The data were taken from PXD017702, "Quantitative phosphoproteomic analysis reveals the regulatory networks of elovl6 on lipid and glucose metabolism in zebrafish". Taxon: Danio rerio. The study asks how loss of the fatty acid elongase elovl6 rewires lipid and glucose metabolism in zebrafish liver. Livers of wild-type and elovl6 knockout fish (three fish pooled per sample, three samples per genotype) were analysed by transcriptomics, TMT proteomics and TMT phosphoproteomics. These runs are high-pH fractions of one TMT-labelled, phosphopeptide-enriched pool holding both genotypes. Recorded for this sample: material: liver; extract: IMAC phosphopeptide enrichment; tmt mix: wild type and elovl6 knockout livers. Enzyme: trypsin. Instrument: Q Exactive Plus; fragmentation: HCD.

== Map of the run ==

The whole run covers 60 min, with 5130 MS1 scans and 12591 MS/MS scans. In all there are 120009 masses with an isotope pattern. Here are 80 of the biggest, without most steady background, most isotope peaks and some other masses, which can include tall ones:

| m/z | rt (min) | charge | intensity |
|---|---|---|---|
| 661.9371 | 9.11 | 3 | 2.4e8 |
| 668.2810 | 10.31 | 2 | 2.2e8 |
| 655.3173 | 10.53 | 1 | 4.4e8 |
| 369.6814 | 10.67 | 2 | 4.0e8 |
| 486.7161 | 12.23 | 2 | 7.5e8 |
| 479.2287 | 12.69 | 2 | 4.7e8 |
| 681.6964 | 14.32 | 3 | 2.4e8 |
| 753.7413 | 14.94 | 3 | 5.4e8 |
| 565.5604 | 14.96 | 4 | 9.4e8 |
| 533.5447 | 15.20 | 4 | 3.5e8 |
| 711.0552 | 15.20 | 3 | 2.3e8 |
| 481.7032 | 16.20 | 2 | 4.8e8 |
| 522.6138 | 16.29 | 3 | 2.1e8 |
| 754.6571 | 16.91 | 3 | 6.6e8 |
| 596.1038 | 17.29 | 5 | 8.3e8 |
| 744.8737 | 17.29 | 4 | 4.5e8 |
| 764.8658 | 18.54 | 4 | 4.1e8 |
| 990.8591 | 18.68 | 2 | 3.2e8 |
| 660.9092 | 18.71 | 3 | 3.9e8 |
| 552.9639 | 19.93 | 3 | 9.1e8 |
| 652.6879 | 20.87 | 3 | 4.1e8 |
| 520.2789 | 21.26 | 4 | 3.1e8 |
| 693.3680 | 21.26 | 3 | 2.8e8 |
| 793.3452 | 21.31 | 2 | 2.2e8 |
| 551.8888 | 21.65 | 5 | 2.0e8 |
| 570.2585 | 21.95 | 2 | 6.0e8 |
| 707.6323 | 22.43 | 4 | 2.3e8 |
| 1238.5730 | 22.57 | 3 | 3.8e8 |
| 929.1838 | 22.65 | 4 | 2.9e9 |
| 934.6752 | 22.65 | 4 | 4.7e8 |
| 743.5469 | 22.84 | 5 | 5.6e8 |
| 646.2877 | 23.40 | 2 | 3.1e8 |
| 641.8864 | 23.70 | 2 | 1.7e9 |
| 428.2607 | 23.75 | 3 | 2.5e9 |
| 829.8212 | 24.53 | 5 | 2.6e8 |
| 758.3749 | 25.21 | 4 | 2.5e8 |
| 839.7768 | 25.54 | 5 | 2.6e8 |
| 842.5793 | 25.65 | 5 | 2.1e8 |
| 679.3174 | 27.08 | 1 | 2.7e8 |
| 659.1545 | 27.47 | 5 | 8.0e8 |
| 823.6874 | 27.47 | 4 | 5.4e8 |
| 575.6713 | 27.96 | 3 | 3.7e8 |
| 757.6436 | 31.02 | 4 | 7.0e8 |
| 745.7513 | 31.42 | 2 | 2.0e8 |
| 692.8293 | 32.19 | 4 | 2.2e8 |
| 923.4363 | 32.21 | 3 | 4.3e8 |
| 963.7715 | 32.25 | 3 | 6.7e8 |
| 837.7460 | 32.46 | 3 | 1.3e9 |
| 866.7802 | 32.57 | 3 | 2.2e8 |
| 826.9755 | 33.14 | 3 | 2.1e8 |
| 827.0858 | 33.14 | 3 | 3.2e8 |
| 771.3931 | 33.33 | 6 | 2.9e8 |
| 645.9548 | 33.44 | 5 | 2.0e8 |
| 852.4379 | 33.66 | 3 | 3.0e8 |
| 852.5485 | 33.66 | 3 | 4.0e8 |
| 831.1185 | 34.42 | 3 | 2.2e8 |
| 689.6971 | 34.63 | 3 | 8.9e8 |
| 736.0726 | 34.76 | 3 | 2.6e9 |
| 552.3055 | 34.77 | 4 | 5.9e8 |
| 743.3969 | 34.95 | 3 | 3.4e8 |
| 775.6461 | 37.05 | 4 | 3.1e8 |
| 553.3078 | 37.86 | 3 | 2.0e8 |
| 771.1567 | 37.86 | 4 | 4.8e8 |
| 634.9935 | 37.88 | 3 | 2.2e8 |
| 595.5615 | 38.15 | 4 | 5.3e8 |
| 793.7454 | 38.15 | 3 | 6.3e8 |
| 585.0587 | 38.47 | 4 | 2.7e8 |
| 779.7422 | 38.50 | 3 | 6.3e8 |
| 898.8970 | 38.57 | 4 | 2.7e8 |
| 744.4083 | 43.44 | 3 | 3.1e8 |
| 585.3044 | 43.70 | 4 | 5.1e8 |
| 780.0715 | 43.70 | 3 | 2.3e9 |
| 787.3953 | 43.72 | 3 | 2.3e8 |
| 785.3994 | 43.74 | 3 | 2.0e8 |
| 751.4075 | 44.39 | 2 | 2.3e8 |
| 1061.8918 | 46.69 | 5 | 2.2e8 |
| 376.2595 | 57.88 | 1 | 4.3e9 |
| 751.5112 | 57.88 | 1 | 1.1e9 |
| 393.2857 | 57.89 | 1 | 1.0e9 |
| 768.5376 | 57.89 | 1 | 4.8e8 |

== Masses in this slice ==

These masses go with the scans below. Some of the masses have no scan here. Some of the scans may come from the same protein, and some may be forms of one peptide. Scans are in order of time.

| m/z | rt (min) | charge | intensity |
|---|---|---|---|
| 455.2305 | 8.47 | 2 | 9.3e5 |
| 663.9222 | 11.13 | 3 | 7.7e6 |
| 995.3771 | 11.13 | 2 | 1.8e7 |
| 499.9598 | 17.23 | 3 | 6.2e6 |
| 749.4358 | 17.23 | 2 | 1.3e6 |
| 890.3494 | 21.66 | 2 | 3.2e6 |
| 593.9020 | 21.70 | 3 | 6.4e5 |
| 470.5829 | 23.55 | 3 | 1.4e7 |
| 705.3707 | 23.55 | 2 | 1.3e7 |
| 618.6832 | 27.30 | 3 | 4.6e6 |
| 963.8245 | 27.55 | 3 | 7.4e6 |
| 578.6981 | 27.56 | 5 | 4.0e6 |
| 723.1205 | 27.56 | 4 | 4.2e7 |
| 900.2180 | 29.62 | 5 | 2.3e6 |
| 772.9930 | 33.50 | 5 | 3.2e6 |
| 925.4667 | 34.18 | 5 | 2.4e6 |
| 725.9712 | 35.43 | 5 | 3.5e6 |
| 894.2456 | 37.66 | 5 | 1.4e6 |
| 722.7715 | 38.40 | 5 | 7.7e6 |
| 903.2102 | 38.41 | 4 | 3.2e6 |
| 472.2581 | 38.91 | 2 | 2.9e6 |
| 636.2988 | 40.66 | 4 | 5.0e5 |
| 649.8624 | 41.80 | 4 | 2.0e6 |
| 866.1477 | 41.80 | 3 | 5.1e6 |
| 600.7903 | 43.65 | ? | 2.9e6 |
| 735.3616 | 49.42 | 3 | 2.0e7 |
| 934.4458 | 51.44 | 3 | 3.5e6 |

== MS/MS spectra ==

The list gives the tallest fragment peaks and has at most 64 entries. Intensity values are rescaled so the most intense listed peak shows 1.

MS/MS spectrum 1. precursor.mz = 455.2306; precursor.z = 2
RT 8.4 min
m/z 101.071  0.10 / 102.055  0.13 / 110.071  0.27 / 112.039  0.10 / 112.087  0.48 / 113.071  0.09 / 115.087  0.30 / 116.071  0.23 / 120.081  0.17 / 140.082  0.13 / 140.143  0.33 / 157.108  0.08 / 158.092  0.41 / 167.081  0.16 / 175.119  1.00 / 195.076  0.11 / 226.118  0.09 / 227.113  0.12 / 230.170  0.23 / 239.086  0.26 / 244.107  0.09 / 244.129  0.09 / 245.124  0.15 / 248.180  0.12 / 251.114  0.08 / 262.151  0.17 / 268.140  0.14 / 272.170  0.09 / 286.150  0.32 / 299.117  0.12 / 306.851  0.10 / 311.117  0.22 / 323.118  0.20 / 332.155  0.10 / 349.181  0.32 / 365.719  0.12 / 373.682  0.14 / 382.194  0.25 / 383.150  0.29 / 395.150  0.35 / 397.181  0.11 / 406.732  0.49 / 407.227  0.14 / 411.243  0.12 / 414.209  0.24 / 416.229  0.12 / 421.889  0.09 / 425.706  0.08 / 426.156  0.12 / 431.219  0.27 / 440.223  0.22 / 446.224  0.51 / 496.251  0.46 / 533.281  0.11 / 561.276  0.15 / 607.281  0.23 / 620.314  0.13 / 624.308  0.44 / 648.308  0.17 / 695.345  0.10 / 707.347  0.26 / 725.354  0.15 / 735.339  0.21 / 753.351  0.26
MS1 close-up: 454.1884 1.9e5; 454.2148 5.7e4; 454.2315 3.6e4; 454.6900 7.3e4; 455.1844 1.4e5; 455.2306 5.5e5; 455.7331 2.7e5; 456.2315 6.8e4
Marked peaks:
Q immonium 101.07
a1 102.06
R-NH3 immonium 112.09
F immonium 120.08
y1-H2O 157.11
y1-NH3 158.09
y1 175.12
y2-NH3 245.12
y2 262.15
b2-H2O 268.14
b2 286.15
y3-NH3 332.16
y3 349.18
y6-NH3(2+) 382.19
b3-NH3 397.18
b3 414.21
parent-H2O(2+) 446.22
y4 496.25
a4 533.28
b4 561.28
y5-NH3 607.28
a5 620.31
y5 624.31
b5 648.31
a6 707.35
b6 735.34
Sequence: [Acetyl]-SRQFSSR (firm)
From: Keratin, type II cytoskeletal 1 (KRT1, P04264, Homo sapiens) (or a close relative), a common contaminant

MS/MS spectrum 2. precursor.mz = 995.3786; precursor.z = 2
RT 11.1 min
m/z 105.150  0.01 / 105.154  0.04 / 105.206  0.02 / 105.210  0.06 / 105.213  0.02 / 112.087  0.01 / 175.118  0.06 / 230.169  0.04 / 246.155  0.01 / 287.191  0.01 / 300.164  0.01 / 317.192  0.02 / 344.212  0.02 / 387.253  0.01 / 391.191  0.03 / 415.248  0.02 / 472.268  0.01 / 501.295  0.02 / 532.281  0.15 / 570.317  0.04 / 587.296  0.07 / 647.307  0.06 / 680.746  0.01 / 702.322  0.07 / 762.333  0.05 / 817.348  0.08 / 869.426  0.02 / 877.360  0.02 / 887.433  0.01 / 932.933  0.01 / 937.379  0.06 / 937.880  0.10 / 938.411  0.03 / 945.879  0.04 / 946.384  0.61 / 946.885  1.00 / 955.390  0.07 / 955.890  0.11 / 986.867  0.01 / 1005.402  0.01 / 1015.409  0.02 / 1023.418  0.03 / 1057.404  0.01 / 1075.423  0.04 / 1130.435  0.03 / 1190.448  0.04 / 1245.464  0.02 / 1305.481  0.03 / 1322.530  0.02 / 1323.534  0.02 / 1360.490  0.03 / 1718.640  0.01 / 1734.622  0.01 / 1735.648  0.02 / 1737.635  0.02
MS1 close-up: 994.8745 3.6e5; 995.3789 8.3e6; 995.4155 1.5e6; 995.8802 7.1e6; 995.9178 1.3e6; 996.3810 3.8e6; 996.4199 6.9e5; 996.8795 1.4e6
Marked peaks:
R-NH3 immonium 112.09
y1 175.12
cleaved tag 230.17
y2 246.16
b1 287.19
y3-NH3 300.16
y3 317.19
b2 344.21
a3 387.25
b3 415.25
b4 472.27
y5 532.28
b5 587.30
y6 647.31
b6 702.32
y7 762.33
b7 817.35
y8 877.36
b8 946.38
parent-NH3(2+) 986.87
b9-H3PO4 1015.41
y10-H3PO4 1075.42
b10-H3PO4 1130.44
y11-H3PO4 1190.45
b11-H3PO4 1245.46
y12-H3PO4 1305.48
b12-H3PO4 1360.49
Sequence: [TMT6plex]-GGAGDDDES[Phospho]DDDSQAAR (firm)
From: Eukaryotic translation initiation factor 5B (eif5b, A0A8M1QHW9)

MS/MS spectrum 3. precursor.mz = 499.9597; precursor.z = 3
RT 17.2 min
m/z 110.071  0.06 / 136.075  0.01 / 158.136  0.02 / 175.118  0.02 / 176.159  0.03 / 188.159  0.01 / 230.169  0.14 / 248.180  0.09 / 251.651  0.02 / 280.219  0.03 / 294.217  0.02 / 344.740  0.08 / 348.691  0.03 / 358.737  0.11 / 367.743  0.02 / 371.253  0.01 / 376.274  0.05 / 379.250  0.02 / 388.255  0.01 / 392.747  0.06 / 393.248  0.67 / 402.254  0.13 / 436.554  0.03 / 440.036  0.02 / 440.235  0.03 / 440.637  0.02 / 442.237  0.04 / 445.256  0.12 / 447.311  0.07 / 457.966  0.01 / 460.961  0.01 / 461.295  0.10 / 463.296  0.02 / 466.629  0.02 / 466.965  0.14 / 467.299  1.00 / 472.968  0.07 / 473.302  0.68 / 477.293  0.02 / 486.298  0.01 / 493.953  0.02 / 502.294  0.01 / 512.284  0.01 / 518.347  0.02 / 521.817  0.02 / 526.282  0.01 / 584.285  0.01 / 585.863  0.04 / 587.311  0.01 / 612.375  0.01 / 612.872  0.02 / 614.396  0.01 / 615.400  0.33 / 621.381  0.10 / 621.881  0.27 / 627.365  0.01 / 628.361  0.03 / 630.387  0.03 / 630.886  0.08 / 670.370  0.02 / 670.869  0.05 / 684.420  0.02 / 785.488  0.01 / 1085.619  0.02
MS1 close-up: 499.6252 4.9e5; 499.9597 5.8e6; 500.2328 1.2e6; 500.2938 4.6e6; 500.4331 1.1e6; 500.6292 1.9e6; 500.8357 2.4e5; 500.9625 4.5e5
Marked peaks:
cleaved tag 230.17
b1(2+) 294.22
b2(2+) 358.74
y1 376.27
b3-H3PO4(2+) 393.25
b3(2+) 442.24
y2 447.31
parent-H3PO4(3+) 467.30
b5-H3PO4(2+) 477.29
parent-H2O(3+) 493.95
y3 518.35
b5(2+) 526.28
y4 615.40
y5-H3PO4 684.42
b3-H3PO4 785.49
Sequence: [TMT6plex]-K[TMT6plex]ES[Phospho]PAAK[TMT6plex] (good)
From: Nuclear ubiquitous casein and cyclin-dependent kinase substrate 1b (nucks1b, A6H8R5)

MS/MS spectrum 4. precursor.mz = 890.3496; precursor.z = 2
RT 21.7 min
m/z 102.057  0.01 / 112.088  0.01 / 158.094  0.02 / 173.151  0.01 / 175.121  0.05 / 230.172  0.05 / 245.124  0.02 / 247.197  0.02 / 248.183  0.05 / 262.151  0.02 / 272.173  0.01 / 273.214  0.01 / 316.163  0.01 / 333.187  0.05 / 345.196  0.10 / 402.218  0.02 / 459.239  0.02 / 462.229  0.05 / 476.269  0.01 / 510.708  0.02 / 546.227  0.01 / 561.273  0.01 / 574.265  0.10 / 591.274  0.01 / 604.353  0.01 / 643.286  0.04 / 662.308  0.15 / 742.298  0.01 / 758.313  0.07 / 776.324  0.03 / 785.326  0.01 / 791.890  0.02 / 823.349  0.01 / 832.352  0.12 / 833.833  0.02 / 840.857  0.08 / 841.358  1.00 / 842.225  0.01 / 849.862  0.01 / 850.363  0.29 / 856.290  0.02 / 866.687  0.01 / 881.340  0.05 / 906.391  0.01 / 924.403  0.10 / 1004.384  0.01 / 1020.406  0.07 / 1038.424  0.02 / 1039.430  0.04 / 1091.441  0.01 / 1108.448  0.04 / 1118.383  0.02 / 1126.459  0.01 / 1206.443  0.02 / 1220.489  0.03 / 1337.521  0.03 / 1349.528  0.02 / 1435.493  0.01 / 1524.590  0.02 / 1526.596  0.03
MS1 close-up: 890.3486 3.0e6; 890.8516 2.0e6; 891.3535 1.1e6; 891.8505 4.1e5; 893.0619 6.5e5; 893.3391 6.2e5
Marked peaks:
y1-NH3 158.09
y1 175.12
y2-NH3 245.12
y2 262.15
y3-NH3 316.16
y3 333.19
b1 345.20
b2 402.22
b3 459.24
y4 462.23
b4 574.27
y5 591.27
b5-H3PO4 643.29
y6 662.31
b6-H3PO4 758.31
parent-H3PO4(2+) 841.36
b6 856.29
parent-H2O(2+) 881.34
y8-H2O 906.39
y8 924.40
b8-H3PO4 1020.41
y9 1039.43
b9-H3PO4 1091.44
y10-H3PO4 1108.45
b8 1118.38
b10-H3PO4 1220.49
y13-H3PO4 1337.52
b11-H3PO4 1349.53
y13 1435.49
Sequence: [TMT6plex]-DGGDS[Phospho]DFDAEEASR (firm)
From: Nuclear ubiquitous casein and cyclin-dependent kinase substrate 1b (nucks1b, A6H8R5)

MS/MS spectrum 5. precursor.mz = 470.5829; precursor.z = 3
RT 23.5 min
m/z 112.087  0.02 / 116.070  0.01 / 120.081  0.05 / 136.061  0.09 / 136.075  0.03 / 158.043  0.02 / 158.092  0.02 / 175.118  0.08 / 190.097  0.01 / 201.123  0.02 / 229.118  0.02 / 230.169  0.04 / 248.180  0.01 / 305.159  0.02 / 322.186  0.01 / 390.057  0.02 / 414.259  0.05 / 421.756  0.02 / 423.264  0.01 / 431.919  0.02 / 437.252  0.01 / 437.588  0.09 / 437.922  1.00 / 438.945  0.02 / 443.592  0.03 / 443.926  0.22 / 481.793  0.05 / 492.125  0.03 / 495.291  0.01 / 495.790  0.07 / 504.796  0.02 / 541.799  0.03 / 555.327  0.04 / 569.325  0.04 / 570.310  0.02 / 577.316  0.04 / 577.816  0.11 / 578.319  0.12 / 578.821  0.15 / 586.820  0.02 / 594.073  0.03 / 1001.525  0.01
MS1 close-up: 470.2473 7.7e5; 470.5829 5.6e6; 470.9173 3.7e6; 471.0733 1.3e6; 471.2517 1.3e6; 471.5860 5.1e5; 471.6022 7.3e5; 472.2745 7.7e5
Marked peaks:
R-NH3 immonium 112.09
F immonium 120.08
Y immonium 136.08
y1-NH3 158.09
y1 175.12
cleaved tag 230.17
y2-NH3 305.16
y2 322.19
b5-H3PO4(2+) 414.26
y4(2+) 421.76
parent-H3PO4(3+) 437.92
b6-H3PO4(2+) 495.79
b7-H3PO4(2+) 569.33
Sequence: [TMT6plex]-GGGS[Phospho]K[TMT6plex]YFR (firm)
From: AP-1 complex-associated regulatory protein (ap1ar, A0A8M1P5Z3)

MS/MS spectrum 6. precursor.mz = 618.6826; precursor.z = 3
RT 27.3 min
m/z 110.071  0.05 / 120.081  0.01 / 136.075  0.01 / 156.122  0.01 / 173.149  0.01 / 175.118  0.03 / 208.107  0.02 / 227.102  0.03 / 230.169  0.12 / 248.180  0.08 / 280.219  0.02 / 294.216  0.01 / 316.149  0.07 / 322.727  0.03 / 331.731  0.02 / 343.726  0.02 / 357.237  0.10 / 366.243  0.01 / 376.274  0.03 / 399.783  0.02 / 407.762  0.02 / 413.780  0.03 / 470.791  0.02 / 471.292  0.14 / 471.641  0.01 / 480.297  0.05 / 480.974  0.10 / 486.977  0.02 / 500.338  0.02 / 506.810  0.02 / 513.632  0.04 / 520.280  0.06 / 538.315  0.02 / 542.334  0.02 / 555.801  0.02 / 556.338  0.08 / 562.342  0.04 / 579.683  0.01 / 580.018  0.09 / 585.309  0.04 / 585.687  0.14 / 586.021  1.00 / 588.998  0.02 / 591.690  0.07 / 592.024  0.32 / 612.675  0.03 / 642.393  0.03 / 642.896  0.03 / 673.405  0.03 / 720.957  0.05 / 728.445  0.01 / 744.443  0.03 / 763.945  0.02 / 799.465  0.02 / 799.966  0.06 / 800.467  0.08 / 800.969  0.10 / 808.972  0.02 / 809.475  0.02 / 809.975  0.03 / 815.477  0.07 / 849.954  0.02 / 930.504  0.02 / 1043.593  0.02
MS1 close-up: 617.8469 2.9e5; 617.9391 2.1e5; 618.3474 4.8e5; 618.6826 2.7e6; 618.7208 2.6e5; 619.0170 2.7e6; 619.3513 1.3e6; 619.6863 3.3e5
Marked peaks:
internal-PE 227.10
cleaved tag 230.17
b1(2+) 294.22
y3 316.15
b2(2+) 322.73
b3-H3PO4(2+) 357.24
b4-H3PO4(2+) 413.78
b5-H3PO4(2+) 471.29
internal-AAK[TMT6plex] 500.34
b6-H3PO4(2+) 506.81
b5(2+) 520.28
b7-H3PO4(2+) 542.33
b6(2+) 555.80
parent-H3PO4(3+) 586.02
parent-H2O(3+) 612.68
y4 673.41
b8-H3PO4(2+) 720.96
y5 744.44
y6 815.48
y7 930.50
y8 1043.59
Sequence: [TMT6plex]-K[TMT6plex]GS[Phospho]LDAAK[TMT6plex]PEA (firm)
From: Gap junction Cx32.2 protein (cx32.2, Q7T047)

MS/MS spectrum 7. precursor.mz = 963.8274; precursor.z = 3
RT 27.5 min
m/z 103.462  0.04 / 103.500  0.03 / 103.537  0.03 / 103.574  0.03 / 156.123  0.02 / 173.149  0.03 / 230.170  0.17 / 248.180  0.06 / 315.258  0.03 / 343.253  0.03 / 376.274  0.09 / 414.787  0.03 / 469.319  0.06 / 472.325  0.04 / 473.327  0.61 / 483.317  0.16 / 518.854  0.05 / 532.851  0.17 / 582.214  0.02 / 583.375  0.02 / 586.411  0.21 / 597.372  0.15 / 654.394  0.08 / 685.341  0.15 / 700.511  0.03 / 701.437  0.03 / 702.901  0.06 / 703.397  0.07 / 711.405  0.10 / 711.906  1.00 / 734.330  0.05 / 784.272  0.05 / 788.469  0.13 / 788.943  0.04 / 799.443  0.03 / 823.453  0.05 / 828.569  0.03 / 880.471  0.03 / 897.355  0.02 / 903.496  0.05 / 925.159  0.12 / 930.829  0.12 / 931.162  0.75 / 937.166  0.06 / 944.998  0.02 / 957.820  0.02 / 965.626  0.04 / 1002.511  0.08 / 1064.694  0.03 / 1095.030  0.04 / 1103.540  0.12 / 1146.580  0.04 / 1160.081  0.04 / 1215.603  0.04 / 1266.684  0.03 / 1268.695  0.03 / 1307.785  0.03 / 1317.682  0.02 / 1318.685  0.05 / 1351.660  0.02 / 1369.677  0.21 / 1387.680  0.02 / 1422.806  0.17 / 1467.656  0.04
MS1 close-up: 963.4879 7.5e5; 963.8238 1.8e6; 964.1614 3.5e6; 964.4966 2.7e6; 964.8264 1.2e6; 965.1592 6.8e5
Marked peaks:
cleaved tag 230.17
a1 315.26
b1 343.25
y1 376.27
b3(2+) 414.79
y2 473.33
b4(2+) 483.32
b5(2+) 532.85
y3 586.41
b6(2+) 597.37
b7(2+) 654.39
y11-H3PO4(2+) 685.34
b2 700.51
y4 701.44
b8-H2O(2+) 702.90
b8-NH3(2+) 703.40
b8(2+) 711.91
y11(2+) 734.33
y5 788.47
b10(2+) 788.94
b11-H3PO4(2+) 823.45
b3 828.57
b12-H3PO4(2+) 880.47
y6 903.50
parent-H3PO4(3+) 931.16
b13-H3PO4(2+) 945.00
parent-H2O(3+) 957.82
b4 965.63
b14-H3PO4(2+) 1002.51
b5 1064.69
b16-H3PO4(2+) 1103.54
y8 1146.58
b17-H3PO4(2+) 1160.08
y9-H3PO4 1215.60
b7 1307.79
y11-H3PO4 1369.68
b8 1422.81
y11 1467.66
Sequence: [TMT6plex]-IK[TMT6plex]QHVENDPGS[Phospho]NEDSDIPK[TMT6plex] (firm)
From: Thioredoxin-like 1 (txnl1, F6NTA0)

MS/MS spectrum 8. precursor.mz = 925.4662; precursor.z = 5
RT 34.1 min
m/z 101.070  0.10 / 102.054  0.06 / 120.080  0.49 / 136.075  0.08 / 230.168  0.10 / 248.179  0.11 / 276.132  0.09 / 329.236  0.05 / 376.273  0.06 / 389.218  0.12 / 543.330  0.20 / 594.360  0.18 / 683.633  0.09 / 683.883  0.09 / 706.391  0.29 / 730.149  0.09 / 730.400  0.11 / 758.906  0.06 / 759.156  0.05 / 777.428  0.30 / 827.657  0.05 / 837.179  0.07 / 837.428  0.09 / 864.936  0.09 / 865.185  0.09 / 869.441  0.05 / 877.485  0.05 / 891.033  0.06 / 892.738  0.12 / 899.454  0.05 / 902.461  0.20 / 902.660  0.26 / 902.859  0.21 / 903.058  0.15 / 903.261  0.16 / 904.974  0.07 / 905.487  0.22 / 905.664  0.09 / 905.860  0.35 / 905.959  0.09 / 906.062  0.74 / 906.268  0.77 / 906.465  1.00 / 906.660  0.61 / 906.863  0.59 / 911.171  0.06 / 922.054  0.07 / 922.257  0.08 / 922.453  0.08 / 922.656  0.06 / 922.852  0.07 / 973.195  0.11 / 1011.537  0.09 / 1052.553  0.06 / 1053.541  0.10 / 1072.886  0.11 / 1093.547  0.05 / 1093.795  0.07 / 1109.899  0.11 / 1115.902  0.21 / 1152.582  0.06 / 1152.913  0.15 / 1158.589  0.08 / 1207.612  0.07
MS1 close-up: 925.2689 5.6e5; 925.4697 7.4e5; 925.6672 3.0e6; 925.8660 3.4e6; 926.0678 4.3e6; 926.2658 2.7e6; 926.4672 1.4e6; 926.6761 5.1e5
Marked peaks:
Q immonium 101.07
E immonium 102.05
F immonium 120.08
Y immonium 136.08
cleaved tag 230.17
b1 329.24
b3 543.33
y11(3+) 594.36
b4 706.39
b5 777.43
y11(2+) 891.03
b6 905.49
parent-H3PO4(5+) 905.86
parent-H3PO4(5+) iso1 906.06
parent-H3PO4(5+) iso2 906.27
parent-H3PO4(5+) iso3 906.47
parent-NH3(5+) 922.05
parent-NH3(5+) iso1 922.26
parent-NH3(5+) iso2 922.45
parent-NH3(5+) iso3 922.66
b7 1052.55
Sequence: [TMT6plex]-VVDYAQFQESDDADEEY[Phospho]GK[TMT6plex]DSERPEK[TMT6plex]PPVK[TMT6plex]R (speculative) or [TMT6plex]-VVDYAQFQES[Phospho]DDADEEYGK[TMT6plex]DSERPEK[TMT6plex]PPVK[TMT6plex]R (speculative)
The doubt is over which residue is modified.
From: Nuclear ubiquitous casein and cyclin-dependent kinase substrate 1b (nucks1b, A6H8R5), if the peptide is right

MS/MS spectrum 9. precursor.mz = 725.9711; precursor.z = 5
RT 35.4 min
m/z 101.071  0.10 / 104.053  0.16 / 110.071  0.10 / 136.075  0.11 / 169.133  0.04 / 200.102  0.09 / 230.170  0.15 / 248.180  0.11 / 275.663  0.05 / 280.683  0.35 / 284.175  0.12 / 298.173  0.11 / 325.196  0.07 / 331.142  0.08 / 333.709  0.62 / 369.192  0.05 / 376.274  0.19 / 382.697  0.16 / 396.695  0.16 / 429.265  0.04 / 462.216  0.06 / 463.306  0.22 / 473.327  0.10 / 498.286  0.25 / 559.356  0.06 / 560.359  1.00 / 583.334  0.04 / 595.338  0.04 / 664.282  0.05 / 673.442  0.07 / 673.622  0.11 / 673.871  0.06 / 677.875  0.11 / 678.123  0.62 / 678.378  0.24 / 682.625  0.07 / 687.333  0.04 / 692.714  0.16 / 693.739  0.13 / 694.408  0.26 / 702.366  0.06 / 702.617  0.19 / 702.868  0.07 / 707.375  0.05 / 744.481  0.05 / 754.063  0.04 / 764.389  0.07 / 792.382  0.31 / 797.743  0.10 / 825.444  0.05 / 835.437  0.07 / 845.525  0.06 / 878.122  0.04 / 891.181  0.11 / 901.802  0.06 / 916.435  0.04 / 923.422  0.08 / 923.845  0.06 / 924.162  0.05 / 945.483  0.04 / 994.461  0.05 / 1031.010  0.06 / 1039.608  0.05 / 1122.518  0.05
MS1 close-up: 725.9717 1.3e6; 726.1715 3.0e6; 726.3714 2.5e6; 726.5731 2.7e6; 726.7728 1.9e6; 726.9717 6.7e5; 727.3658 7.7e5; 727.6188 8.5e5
Marked peaks:
Q immonium 101.07
M immonium 104.05
H immonium 110.07
internal-AQ 200.10
cleaved tag 230.17
y3(2+) 280.68
internal-IPS 298.17
internal-MAQ 331.14
y1 376.27
b2 429.27
y2 463.31
b3-H3PO4 498.29
y3 560.36
b4-H3PO4 595.34
y4 673.44
b5-H3PO4 694.41
y5 744.48
y18(3+) 754.06
a5 764.39
b5 792.38
y19(3+) 797.74
b6-H3PO4 825.44
y20(3+) 835.44
y6 845.53
y21(3+) 878.12
y22(3+) 901.80
b6 923.42
y23(3+) 945.48
b7 994.46
y8 1039.61
b8 1122.52
Sequence: [TMT6plex]-AQS[Phospho]PVMAQIMGERPQM[Oxidation]QQHIGHTAIPSK[TMT6plex] (tentative) or [TMT6plex]-AQS[Phospho]PVMAQIM[Oxidation]GERPQMQQHIGHTAIPSK[TMT6plex] (tentative)
The doubt is over which residue is modified.
From: BAG family molecular chaperone regulator 3 (bag3, A0A8M1N1F2)

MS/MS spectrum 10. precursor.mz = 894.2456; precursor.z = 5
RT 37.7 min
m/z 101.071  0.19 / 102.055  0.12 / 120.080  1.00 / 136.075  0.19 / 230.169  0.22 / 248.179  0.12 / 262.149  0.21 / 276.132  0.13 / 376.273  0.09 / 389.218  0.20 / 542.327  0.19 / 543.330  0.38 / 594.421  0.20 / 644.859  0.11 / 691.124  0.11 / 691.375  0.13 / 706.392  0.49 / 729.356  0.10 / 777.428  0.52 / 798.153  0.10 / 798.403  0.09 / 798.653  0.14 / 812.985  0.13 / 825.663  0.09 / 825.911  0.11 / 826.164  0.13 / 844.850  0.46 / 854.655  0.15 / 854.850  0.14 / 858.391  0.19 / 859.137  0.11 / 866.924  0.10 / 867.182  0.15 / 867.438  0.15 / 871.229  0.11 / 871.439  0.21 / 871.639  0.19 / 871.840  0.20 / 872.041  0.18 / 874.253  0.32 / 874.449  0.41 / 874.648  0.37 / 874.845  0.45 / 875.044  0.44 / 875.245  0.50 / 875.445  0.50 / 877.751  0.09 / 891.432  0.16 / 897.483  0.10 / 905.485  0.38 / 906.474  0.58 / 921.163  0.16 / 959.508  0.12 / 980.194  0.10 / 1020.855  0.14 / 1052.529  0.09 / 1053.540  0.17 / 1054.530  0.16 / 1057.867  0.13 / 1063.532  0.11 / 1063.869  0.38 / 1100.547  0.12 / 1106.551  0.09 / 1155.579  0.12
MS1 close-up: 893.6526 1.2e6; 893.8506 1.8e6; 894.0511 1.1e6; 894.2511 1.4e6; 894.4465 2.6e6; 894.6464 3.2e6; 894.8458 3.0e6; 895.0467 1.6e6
Marked peaks:
Q immonium 101.07
E immonium 102.06
F immonium 120.08
Y immonium 136.08
cleaved tag 230.17
y1 376.27
y10(3+) 542.33
b3 543.33
b4 706.39
b5 777.43
y10(2+) 812.99
parent-H3PO4(5+) 874.65
parent-H3PO4(5+) iso1 874.85
parent-H3PO4(5+) iso2 875.04
parent-H3PO4(5+) iso3 875.25
b6 905.49
Sequence: [TMT6plex]-VVDYAQFQESDDADEEY[Phospho]GK[TMT6plex]DSERPEK[TMT6plex]PPVK[TMT6plex] (speculative) or [TMT6plex]-VVDYAQFQES[Phospho]DDADEEYGK[TMT6plex]DSERPEK[TMT6plex]PPVK[TMT6plex] (speculative)
The doubt is over which residue is modified.
From: Nuclear ubiquitous casein and cyclin-dependent kinase substrate 1b (nucks1b, A6H8R5), if the peptide is right

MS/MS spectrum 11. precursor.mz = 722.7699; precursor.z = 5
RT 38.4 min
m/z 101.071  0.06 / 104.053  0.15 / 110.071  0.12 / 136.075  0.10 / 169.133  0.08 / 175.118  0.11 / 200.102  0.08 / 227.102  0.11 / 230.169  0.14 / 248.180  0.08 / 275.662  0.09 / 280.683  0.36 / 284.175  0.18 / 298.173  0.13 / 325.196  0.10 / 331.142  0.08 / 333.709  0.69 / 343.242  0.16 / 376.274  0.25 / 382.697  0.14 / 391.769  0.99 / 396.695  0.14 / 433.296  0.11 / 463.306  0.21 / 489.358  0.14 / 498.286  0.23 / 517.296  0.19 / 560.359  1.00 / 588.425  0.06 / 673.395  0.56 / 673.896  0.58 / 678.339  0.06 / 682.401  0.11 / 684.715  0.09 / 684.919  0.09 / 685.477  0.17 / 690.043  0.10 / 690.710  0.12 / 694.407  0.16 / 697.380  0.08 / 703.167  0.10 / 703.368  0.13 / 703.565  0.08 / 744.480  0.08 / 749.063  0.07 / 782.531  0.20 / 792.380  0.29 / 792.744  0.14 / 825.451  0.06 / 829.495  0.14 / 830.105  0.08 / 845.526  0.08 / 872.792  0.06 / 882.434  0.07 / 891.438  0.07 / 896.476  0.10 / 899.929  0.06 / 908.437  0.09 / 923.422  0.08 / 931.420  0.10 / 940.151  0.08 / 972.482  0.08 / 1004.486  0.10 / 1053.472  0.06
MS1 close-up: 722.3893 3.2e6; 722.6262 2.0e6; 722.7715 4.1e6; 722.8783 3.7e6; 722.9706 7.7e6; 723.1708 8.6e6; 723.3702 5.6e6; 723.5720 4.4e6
Marked peaks:
Q immonium 101.07
M immonium 104.05
H immonium 110.07
cleaved tag 230.17
y3(2+) 280.68
internal-IPS 298.17
internal-MAQ 331.14
y1 376.27
y2 463.31
b3-H3PO4 498.29
y3 560.36
b5-H3PO4 694.41
parent-H3PO4(5+) 703.17
parent-H3PO4(5+) iso1 703.37
parent-H3PO4(5+) iso2 703.57
y5 744.48
b5 792.38
b6-H3PO4 825.45
y20(3+) 830.11
y6 845.53
y21(3+) 872.79
y22(3+) 896.48
b6 923.42
y23(3+) 940.15
Sequence: [TMT6plex]-AQS[Phospho]PVMAQIMGERPQMQQHIGHTAIPSK[TMT6plex] (good)
From: BAG family molecular chaperone regulator 3 (bag3, A0A8M1N1F2)

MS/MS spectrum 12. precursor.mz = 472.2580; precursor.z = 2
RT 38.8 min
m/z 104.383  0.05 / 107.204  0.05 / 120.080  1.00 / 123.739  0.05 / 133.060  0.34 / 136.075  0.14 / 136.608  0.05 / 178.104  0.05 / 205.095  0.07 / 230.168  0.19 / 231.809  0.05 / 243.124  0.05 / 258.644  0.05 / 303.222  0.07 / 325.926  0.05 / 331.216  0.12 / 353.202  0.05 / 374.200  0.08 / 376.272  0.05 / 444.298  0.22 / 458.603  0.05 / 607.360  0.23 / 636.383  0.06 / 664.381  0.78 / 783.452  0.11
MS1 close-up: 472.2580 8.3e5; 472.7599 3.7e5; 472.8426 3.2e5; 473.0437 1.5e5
Marked peaks:
F immonium 120.08
y2 133.06
Y immonium 136.08
internal-GF 205.10
cleaved tag 230.17
a1 303.22
b1 331.22
b2 444.30
b3 607.36
a4 636.38
b4 664.38
Sequence: [TMT6plex]-TLYGFGG (fair)
From: Histone H4 (LOC141381029, A0AC58IZ17), if the peptide is right

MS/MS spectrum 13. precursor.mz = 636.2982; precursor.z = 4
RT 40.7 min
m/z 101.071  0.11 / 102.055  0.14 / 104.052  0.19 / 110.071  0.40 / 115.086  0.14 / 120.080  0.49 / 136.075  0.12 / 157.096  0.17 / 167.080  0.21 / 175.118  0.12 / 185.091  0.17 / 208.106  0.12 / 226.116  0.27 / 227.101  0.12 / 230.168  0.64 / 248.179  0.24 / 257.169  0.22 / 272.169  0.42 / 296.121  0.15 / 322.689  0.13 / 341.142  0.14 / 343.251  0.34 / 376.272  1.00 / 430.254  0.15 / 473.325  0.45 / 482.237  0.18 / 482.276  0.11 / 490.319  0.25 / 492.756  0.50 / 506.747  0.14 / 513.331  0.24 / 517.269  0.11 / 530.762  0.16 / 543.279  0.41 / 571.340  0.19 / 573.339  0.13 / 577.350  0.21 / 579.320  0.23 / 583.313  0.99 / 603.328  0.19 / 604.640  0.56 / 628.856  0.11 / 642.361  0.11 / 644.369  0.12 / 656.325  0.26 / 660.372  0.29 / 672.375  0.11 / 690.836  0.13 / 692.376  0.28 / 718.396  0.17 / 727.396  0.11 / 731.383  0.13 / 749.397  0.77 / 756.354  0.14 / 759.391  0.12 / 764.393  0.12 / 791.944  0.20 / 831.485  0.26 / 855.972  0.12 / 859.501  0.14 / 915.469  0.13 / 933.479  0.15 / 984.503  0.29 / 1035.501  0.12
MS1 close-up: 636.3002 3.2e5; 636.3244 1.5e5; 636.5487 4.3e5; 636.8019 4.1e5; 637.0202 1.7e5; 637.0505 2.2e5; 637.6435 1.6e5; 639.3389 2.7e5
Marked peaks:
Q immonium 101.07
E immonium 102.06
M immonium 104.05
H immonium 110.07
F immonium 120.08
internal-SP-CO 157.10
internal-SP-H2O 167.08
internal-SP 185.09
internal-PQ 226.12
internal-PE 227.10
cleaved tag 230.17
y2(2+) 257.17
y3(2+) 322.69
internal-PQD 341.14
b1 343.25
y1 376.27
b2 490.32
y6(2+) 492.76
y2 513.33
y7(2+) 543.28
b3 577.35
y3 644.37
y9(2+) 656.33
y10-H2O(2+) 690.84
b4 692.38
b5-H2O 731.38
b5 749.40
y11-H2O(2+) 756.35
y4 759.39
b7-H3PO4 915.47
y6 984.50
Sequence: [TMT6plex]-IFSN[Deamidated]GPS[Phospho]MSPETPQDMHK[TMT6plex] (good)
From: BAG family molecular chaperone regulator 3 (bag3, A0A8M1N1F2)

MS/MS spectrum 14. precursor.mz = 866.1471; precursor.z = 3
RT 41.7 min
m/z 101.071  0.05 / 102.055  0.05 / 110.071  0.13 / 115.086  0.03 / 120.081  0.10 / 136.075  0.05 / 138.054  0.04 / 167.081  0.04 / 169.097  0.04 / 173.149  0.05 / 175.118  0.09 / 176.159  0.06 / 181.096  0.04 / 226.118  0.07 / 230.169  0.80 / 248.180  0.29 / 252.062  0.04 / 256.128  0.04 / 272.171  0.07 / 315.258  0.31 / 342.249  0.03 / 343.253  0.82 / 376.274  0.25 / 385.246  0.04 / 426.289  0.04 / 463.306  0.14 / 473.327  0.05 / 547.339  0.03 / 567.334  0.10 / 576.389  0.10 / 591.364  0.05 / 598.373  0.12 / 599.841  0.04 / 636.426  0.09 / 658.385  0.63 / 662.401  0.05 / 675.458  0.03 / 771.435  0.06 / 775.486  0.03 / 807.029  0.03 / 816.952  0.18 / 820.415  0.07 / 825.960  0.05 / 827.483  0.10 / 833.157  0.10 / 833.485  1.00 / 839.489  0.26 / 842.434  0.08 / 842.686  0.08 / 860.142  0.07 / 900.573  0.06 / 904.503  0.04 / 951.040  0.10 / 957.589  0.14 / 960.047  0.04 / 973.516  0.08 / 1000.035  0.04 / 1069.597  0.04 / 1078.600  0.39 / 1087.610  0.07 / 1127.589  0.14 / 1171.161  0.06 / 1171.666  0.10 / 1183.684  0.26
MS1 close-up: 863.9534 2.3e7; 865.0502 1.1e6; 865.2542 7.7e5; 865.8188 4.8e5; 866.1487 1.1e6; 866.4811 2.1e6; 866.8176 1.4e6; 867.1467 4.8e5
Marked peaks:
Q immonium 101.07
E immonium 102.06
internal-PA 169.10
internal-PQ 226.12
cleaved tag 230.17
internal-PGT 256.13
a1 315.26
b1 343.25
y1 376.27
y2 463.31
b10(2+) 567.33
y3 576.39
b4 598.37
b12-H3PO4(2+) 658.39
y4 675.46
b14-H3PO4(2+) 771.44
b14(2+) 820.42
parent-H3PO4(3+) 833.49
parent-H2O(3+) 860.14
y6 900.57
y17-H3PO4(2+) 951.04
y7 957.59
y17(2+) 1000.04
y8-NH3 1069.60
y20-H3PO4(2+) 1078.60
y20(2+) 1127.59
y9 1183.68
Sequence: [TMT6plex]-LPGTPGPAGRLS[Phospho]PEGPQVLSK[TMT6plex] (firm)
From: Transcription initiation factor TFIID subunit 12 (taf12, Q6P013)

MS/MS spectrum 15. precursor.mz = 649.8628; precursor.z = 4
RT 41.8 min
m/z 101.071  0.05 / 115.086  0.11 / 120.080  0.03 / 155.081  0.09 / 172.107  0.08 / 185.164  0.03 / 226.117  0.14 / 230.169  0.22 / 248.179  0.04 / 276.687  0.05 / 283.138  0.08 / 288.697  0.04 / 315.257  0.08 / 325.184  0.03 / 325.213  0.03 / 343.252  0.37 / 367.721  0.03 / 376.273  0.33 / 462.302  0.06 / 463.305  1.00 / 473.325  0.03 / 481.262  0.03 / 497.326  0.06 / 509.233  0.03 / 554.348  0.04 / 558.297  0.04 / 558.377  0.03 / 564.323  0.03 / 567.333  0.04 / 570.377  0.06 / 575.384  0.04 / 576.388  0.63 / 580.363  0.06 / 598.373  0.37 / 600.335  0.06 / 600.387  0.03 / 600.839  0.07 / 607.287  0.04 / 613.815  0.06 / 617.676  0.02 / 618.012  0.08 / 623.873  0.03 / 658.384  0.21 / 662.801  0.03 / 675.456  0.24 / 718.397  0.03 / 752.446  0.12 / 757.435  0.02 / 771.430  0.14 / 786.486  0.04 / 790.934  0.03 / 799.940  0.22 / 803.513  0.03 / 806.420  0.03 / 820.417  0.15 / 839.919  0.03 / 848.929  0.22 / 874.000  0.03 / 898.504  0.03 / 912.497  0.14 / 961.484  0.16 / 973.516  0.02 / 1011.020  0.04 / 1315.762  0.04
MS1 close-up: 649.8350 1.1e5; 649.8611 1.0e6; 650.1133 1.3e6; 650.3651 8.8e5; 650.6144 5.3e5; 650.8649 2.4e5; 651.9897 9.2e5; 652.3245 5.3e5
Same neutral mass as scan 14, in a different charge state and at about the same time. Recurring here: that scan's b1, b4, b10(2+), b14(2+), y1, y2, y3 and y4.
Marked peaks:
Q immonium 101.07
internal-PG 155.08
internal-PQ 226.12
cleaved tag 230.17
internal-GPQ 283.14
y3(2+) 288.70
a1 315.26
internal-PQV 325.18
b1 343.25
y1 376.27
y2 463.31
b3 497.33
internal-PEGPQ 509.23
y3-H2O 558.38
b10(2+) 567.33
a4 570.38
y3 576.39
b4-H2O 580.36
b4 598.37
b11(2+) 623.87
b12-H3PO4(2+) 658.38
y4 675.46
b6 752.45
b14-H3PO4(2+) 771.43
y5-NH3 786.49
b15-H3PO4(2+) 799.94
y5 803.51
b14(2+) 820.42
b15-H2O(2+) 839.92
b15(2+) 848.93
y15-H3PO4(2+) 874.00
b17-H3PO4(2+) 912.50
b17(2+) 961.48
b18(2+) 1011.02
b12-H3PO4 1315.76
Sequence: [TMT6plex]-LPGTPGPAGRLS[Phospho]PEGPQVLSK[TMT6plex] (firm)
From: Transcription initiation factor TFIID subunit 12 (taf12, Q6P013)

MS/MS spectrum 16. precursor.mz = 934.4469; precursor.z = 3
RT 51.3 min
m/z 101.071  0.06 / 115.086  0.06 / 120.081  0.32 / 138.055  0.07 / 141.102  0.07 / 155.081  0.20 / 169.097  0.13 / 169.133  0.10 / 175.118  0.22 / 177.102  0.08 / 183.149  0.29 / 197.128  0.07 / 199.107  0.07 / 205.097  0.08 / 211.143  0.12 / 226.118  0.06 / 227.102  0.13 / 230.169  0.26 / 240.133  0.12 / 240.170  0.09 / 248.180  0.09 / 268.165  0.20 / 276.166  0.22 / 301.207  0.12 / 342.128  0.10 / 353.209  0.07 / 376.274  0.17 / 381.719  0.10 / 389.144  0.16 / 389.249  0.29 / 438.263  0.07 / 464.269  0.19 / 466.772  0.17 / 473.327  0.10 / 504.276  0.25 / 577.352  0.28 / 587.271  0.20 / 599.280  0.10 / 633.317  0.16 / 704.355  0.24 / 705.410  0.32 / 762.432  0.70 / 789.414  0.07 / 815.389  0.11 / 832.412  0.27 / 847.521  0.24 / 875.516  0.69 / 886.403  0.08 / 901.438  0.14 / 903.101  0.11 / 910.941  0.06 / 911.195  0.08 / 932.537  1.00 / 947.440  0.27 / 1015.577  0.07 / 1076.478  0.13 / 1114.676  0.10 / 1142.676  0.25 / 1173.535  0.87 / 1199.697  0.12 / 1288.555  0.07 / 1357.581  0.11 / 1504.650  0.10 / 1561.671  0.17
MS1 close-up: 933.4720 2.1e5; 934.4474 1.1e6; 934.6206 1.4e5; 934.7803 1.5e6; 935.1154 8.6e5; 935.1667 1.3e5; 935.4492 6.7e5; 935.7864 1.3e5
Marked peaks:
Q immonium 101.07
F immonium 120.08
internal-GP 155.08
y1 175.12
internal-GF-CO 177.10
internal-PL-CO 183.15
internal-PE-CO 199.11
internal-GF 205.10
internal-PL 211.14
internal-PE 227.10
cleaved tag 230.17
internal-LGP 268.17
y2 276.17
b1 301.21
internal-DPE 342.13
y3 389.25
b2 464.27
y4 504.28
b3 577.35
y10(2+) 587.27
y5 633.32
y6 704.36
b4 705.41
b5 762.43
y7-NH3 815.39
y7 832.41
a6 847.52
b6 875.52
y16-H3PO4(2+) 886.40
b7 932.54
y8 947.44
y9 1076.48
a9 1114.68
b9 1142.68
y10 1173.54
b10 1199.70
y11 1288.56
y12-H3PO4 1357.58
y13-H3PO4 1504.65
y14-H3PO4 1561.67
Sequence: [TMT6plex]-AYLQGLGPLGFS[Phospho]DPEDQAEDITR (firm)
From: Zinc finger E-box-binding homeobox 2a isoform X2 (zeb2a, A0AC58GCP8)

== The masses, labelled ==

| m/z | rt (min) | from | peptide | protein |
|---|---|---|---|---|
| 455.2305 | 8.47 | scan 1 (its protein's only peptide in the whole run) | [Acetyl]-SRQFSSR | KRT1 of Homo sapiens (or a close relative), a contaminant (rests on one peptide) |
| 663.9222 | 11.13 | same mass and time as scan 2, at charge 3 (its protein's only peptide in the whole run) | [TMT6plex]-GGAGDDDES[Phospho]DDDSQAAR | eif5b (rests on one peptide) |
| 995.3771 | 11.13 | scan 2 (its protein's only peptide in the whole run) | [TMT6plex]-GGAGDDDES[Phospho]DDDSQAAR | eif5b (rests on one peptide) |
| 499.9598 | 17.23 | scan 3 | [TMT6plex]-K[TMT6plex]ES[Phospho]PAAK[TMT6plex] | nucks1b |
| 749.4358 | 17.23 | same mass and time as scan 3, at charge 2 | [TMT6plex]-K[TMT6plex]ES[Phospho]PAAK[TMT6plex] | nucks1b |
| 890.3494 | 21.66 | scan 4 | [TMT6plex]-DGGDS[Phospho]DFDAEEASR | nucks1b |
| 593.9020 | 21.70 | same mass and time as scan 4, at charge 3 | [TMT6plex]-DGGDS[Phospho]DFDAEEASR | nucks1b |
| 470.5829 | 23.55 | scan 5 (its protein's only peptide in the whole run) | [TMT6plex]-GGGS[Phospho]K[TMT6plex]YFR | ap1ar (rests on one peptide) |
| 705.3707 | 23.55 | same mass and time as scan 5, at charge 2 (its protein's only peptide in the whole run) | [TMT6plex]-GGGS[Phospho]K[TMT6plex]YFR | ap1ar (rests on one peptide) |
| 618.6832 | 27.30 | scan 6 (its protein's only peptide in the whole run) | [TMT6plex]-K[TMT6plex]GS[Phospho]LDAAK[TMT6plex]PEA | cx32.2 (rests on one peptide) |
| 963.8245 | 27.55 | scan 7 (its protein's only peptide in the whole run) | [TMT6plex]-IK[TMT6plex]QHVENDPGS[Phospho]NEDSDIPK[TMT6plex] | txnl1 (rests on one peptide) |
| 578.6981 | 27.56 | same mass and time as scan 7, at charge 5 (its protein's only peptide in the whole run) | [TMT6plex]-IK[TMT6plex]QHVENDPGS[Phospho]NEDSDIPK[TMT6plex] | txnl1 (rests on one peptide) |
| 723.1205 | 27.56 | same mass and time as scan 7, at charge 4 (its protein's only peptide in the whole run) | [TMT6plex]-IK[TMT6plex]QHVENDPGS[Phospho]NEDSDIPK[TMT6plex] | txnl1 (rests on one peptide) |
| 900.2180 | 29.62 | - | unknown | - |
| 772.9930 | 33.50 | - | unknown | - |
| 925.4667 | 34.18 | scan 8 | [TMT6plex]-VVDYAQFQESDDADEEY[Phospho]GK[TMT6plex]DSERPEK[TMT6plex]PPVK[TMT6plex]R (only a guess) | nucks1b, if the peptide is right |
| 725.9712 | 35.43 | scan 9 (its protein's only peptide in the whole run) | [TMT6plex]-AQS[Phospho]PVMAQIMGERPQM[Oxidation]QQHIGHTAIPSK[TMT6plex] (site uncertain) | bag3 (rests on one peptide) |
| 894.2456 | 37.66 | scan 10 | [TMT6plex]-VVDYAQFQESDDADEEY[Phospho]GK[TMT6plex]DSERPEK[TMT6plex]PPVK[TMT6plex] (only a guess) | nucks1b, if the peptide is right |
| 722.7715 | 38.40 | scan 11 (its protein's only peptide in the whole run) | [TMT6plex]-AQS[Phospho]PVMAQIMGERPQMQQHIGHTAIPSK[TMT6plex] | bag3 (rests on one peptide) |
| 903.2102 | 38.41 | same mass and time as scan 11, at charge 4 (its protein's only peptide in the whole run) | [TMT6plex]-AQS[Phospho]PVMAQIMGERPQMQQHIGHTAIPSK[TMT6plex] | bag3 (rests on one peptide) |
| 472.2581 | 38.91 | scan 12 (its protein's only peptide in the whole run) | [TMT6plex]-TLYGFGG (uncertain) | Histone H4 (A0AC58IZ17), if the peptide is right (rests on one peptide) |
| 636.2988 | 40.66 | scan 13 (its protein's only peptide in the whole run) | [TMT6plex]-IFSN[Deamidated]GPS[Phospho]MSPETPQDMHK[TMT6plex] | bag3 (rests on one peptide) |
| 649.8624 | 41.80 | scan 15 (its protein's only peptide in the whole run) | [TMT6plex]-LPGTPGPAGRLS[Phospho]PEGPQVLSK[TMT6plex] | taf12 (rests on one peptide) |
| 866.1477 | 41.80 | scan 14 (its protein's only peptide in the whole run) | [TMT6plex]-LPGTPGPAGRLS[Phospho]PEGPQVLSK[TMT6plex] | taf12 (rests on one peptide) |
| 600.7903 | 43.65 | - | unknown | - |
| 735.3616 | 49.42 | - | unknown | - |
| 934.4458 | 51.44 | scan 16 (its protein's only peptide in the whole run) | [TMT6plex]-AYLQGLGPLGFS[Phospho]DPEDQAEDITR | zeb2a (rests on one peptide) |

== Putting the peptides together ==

- Scans 3 and 4: 2 peptides of Nuclear ubiquitous casein and cyclin-dependent kinase substrate 1b (nucks1b, A6H8R5). These scans cover residues 71-84 and 248-254 of its 300 residues. Scans 8 and 10 may belong here too.
- Scans 9, 11 and 13: 2 peptides of BAG family molecular chaperone regulator 3 (bag3, A0A8M1N1F2). These scans cover residues 65-82 and 249-276 of its 480 residues.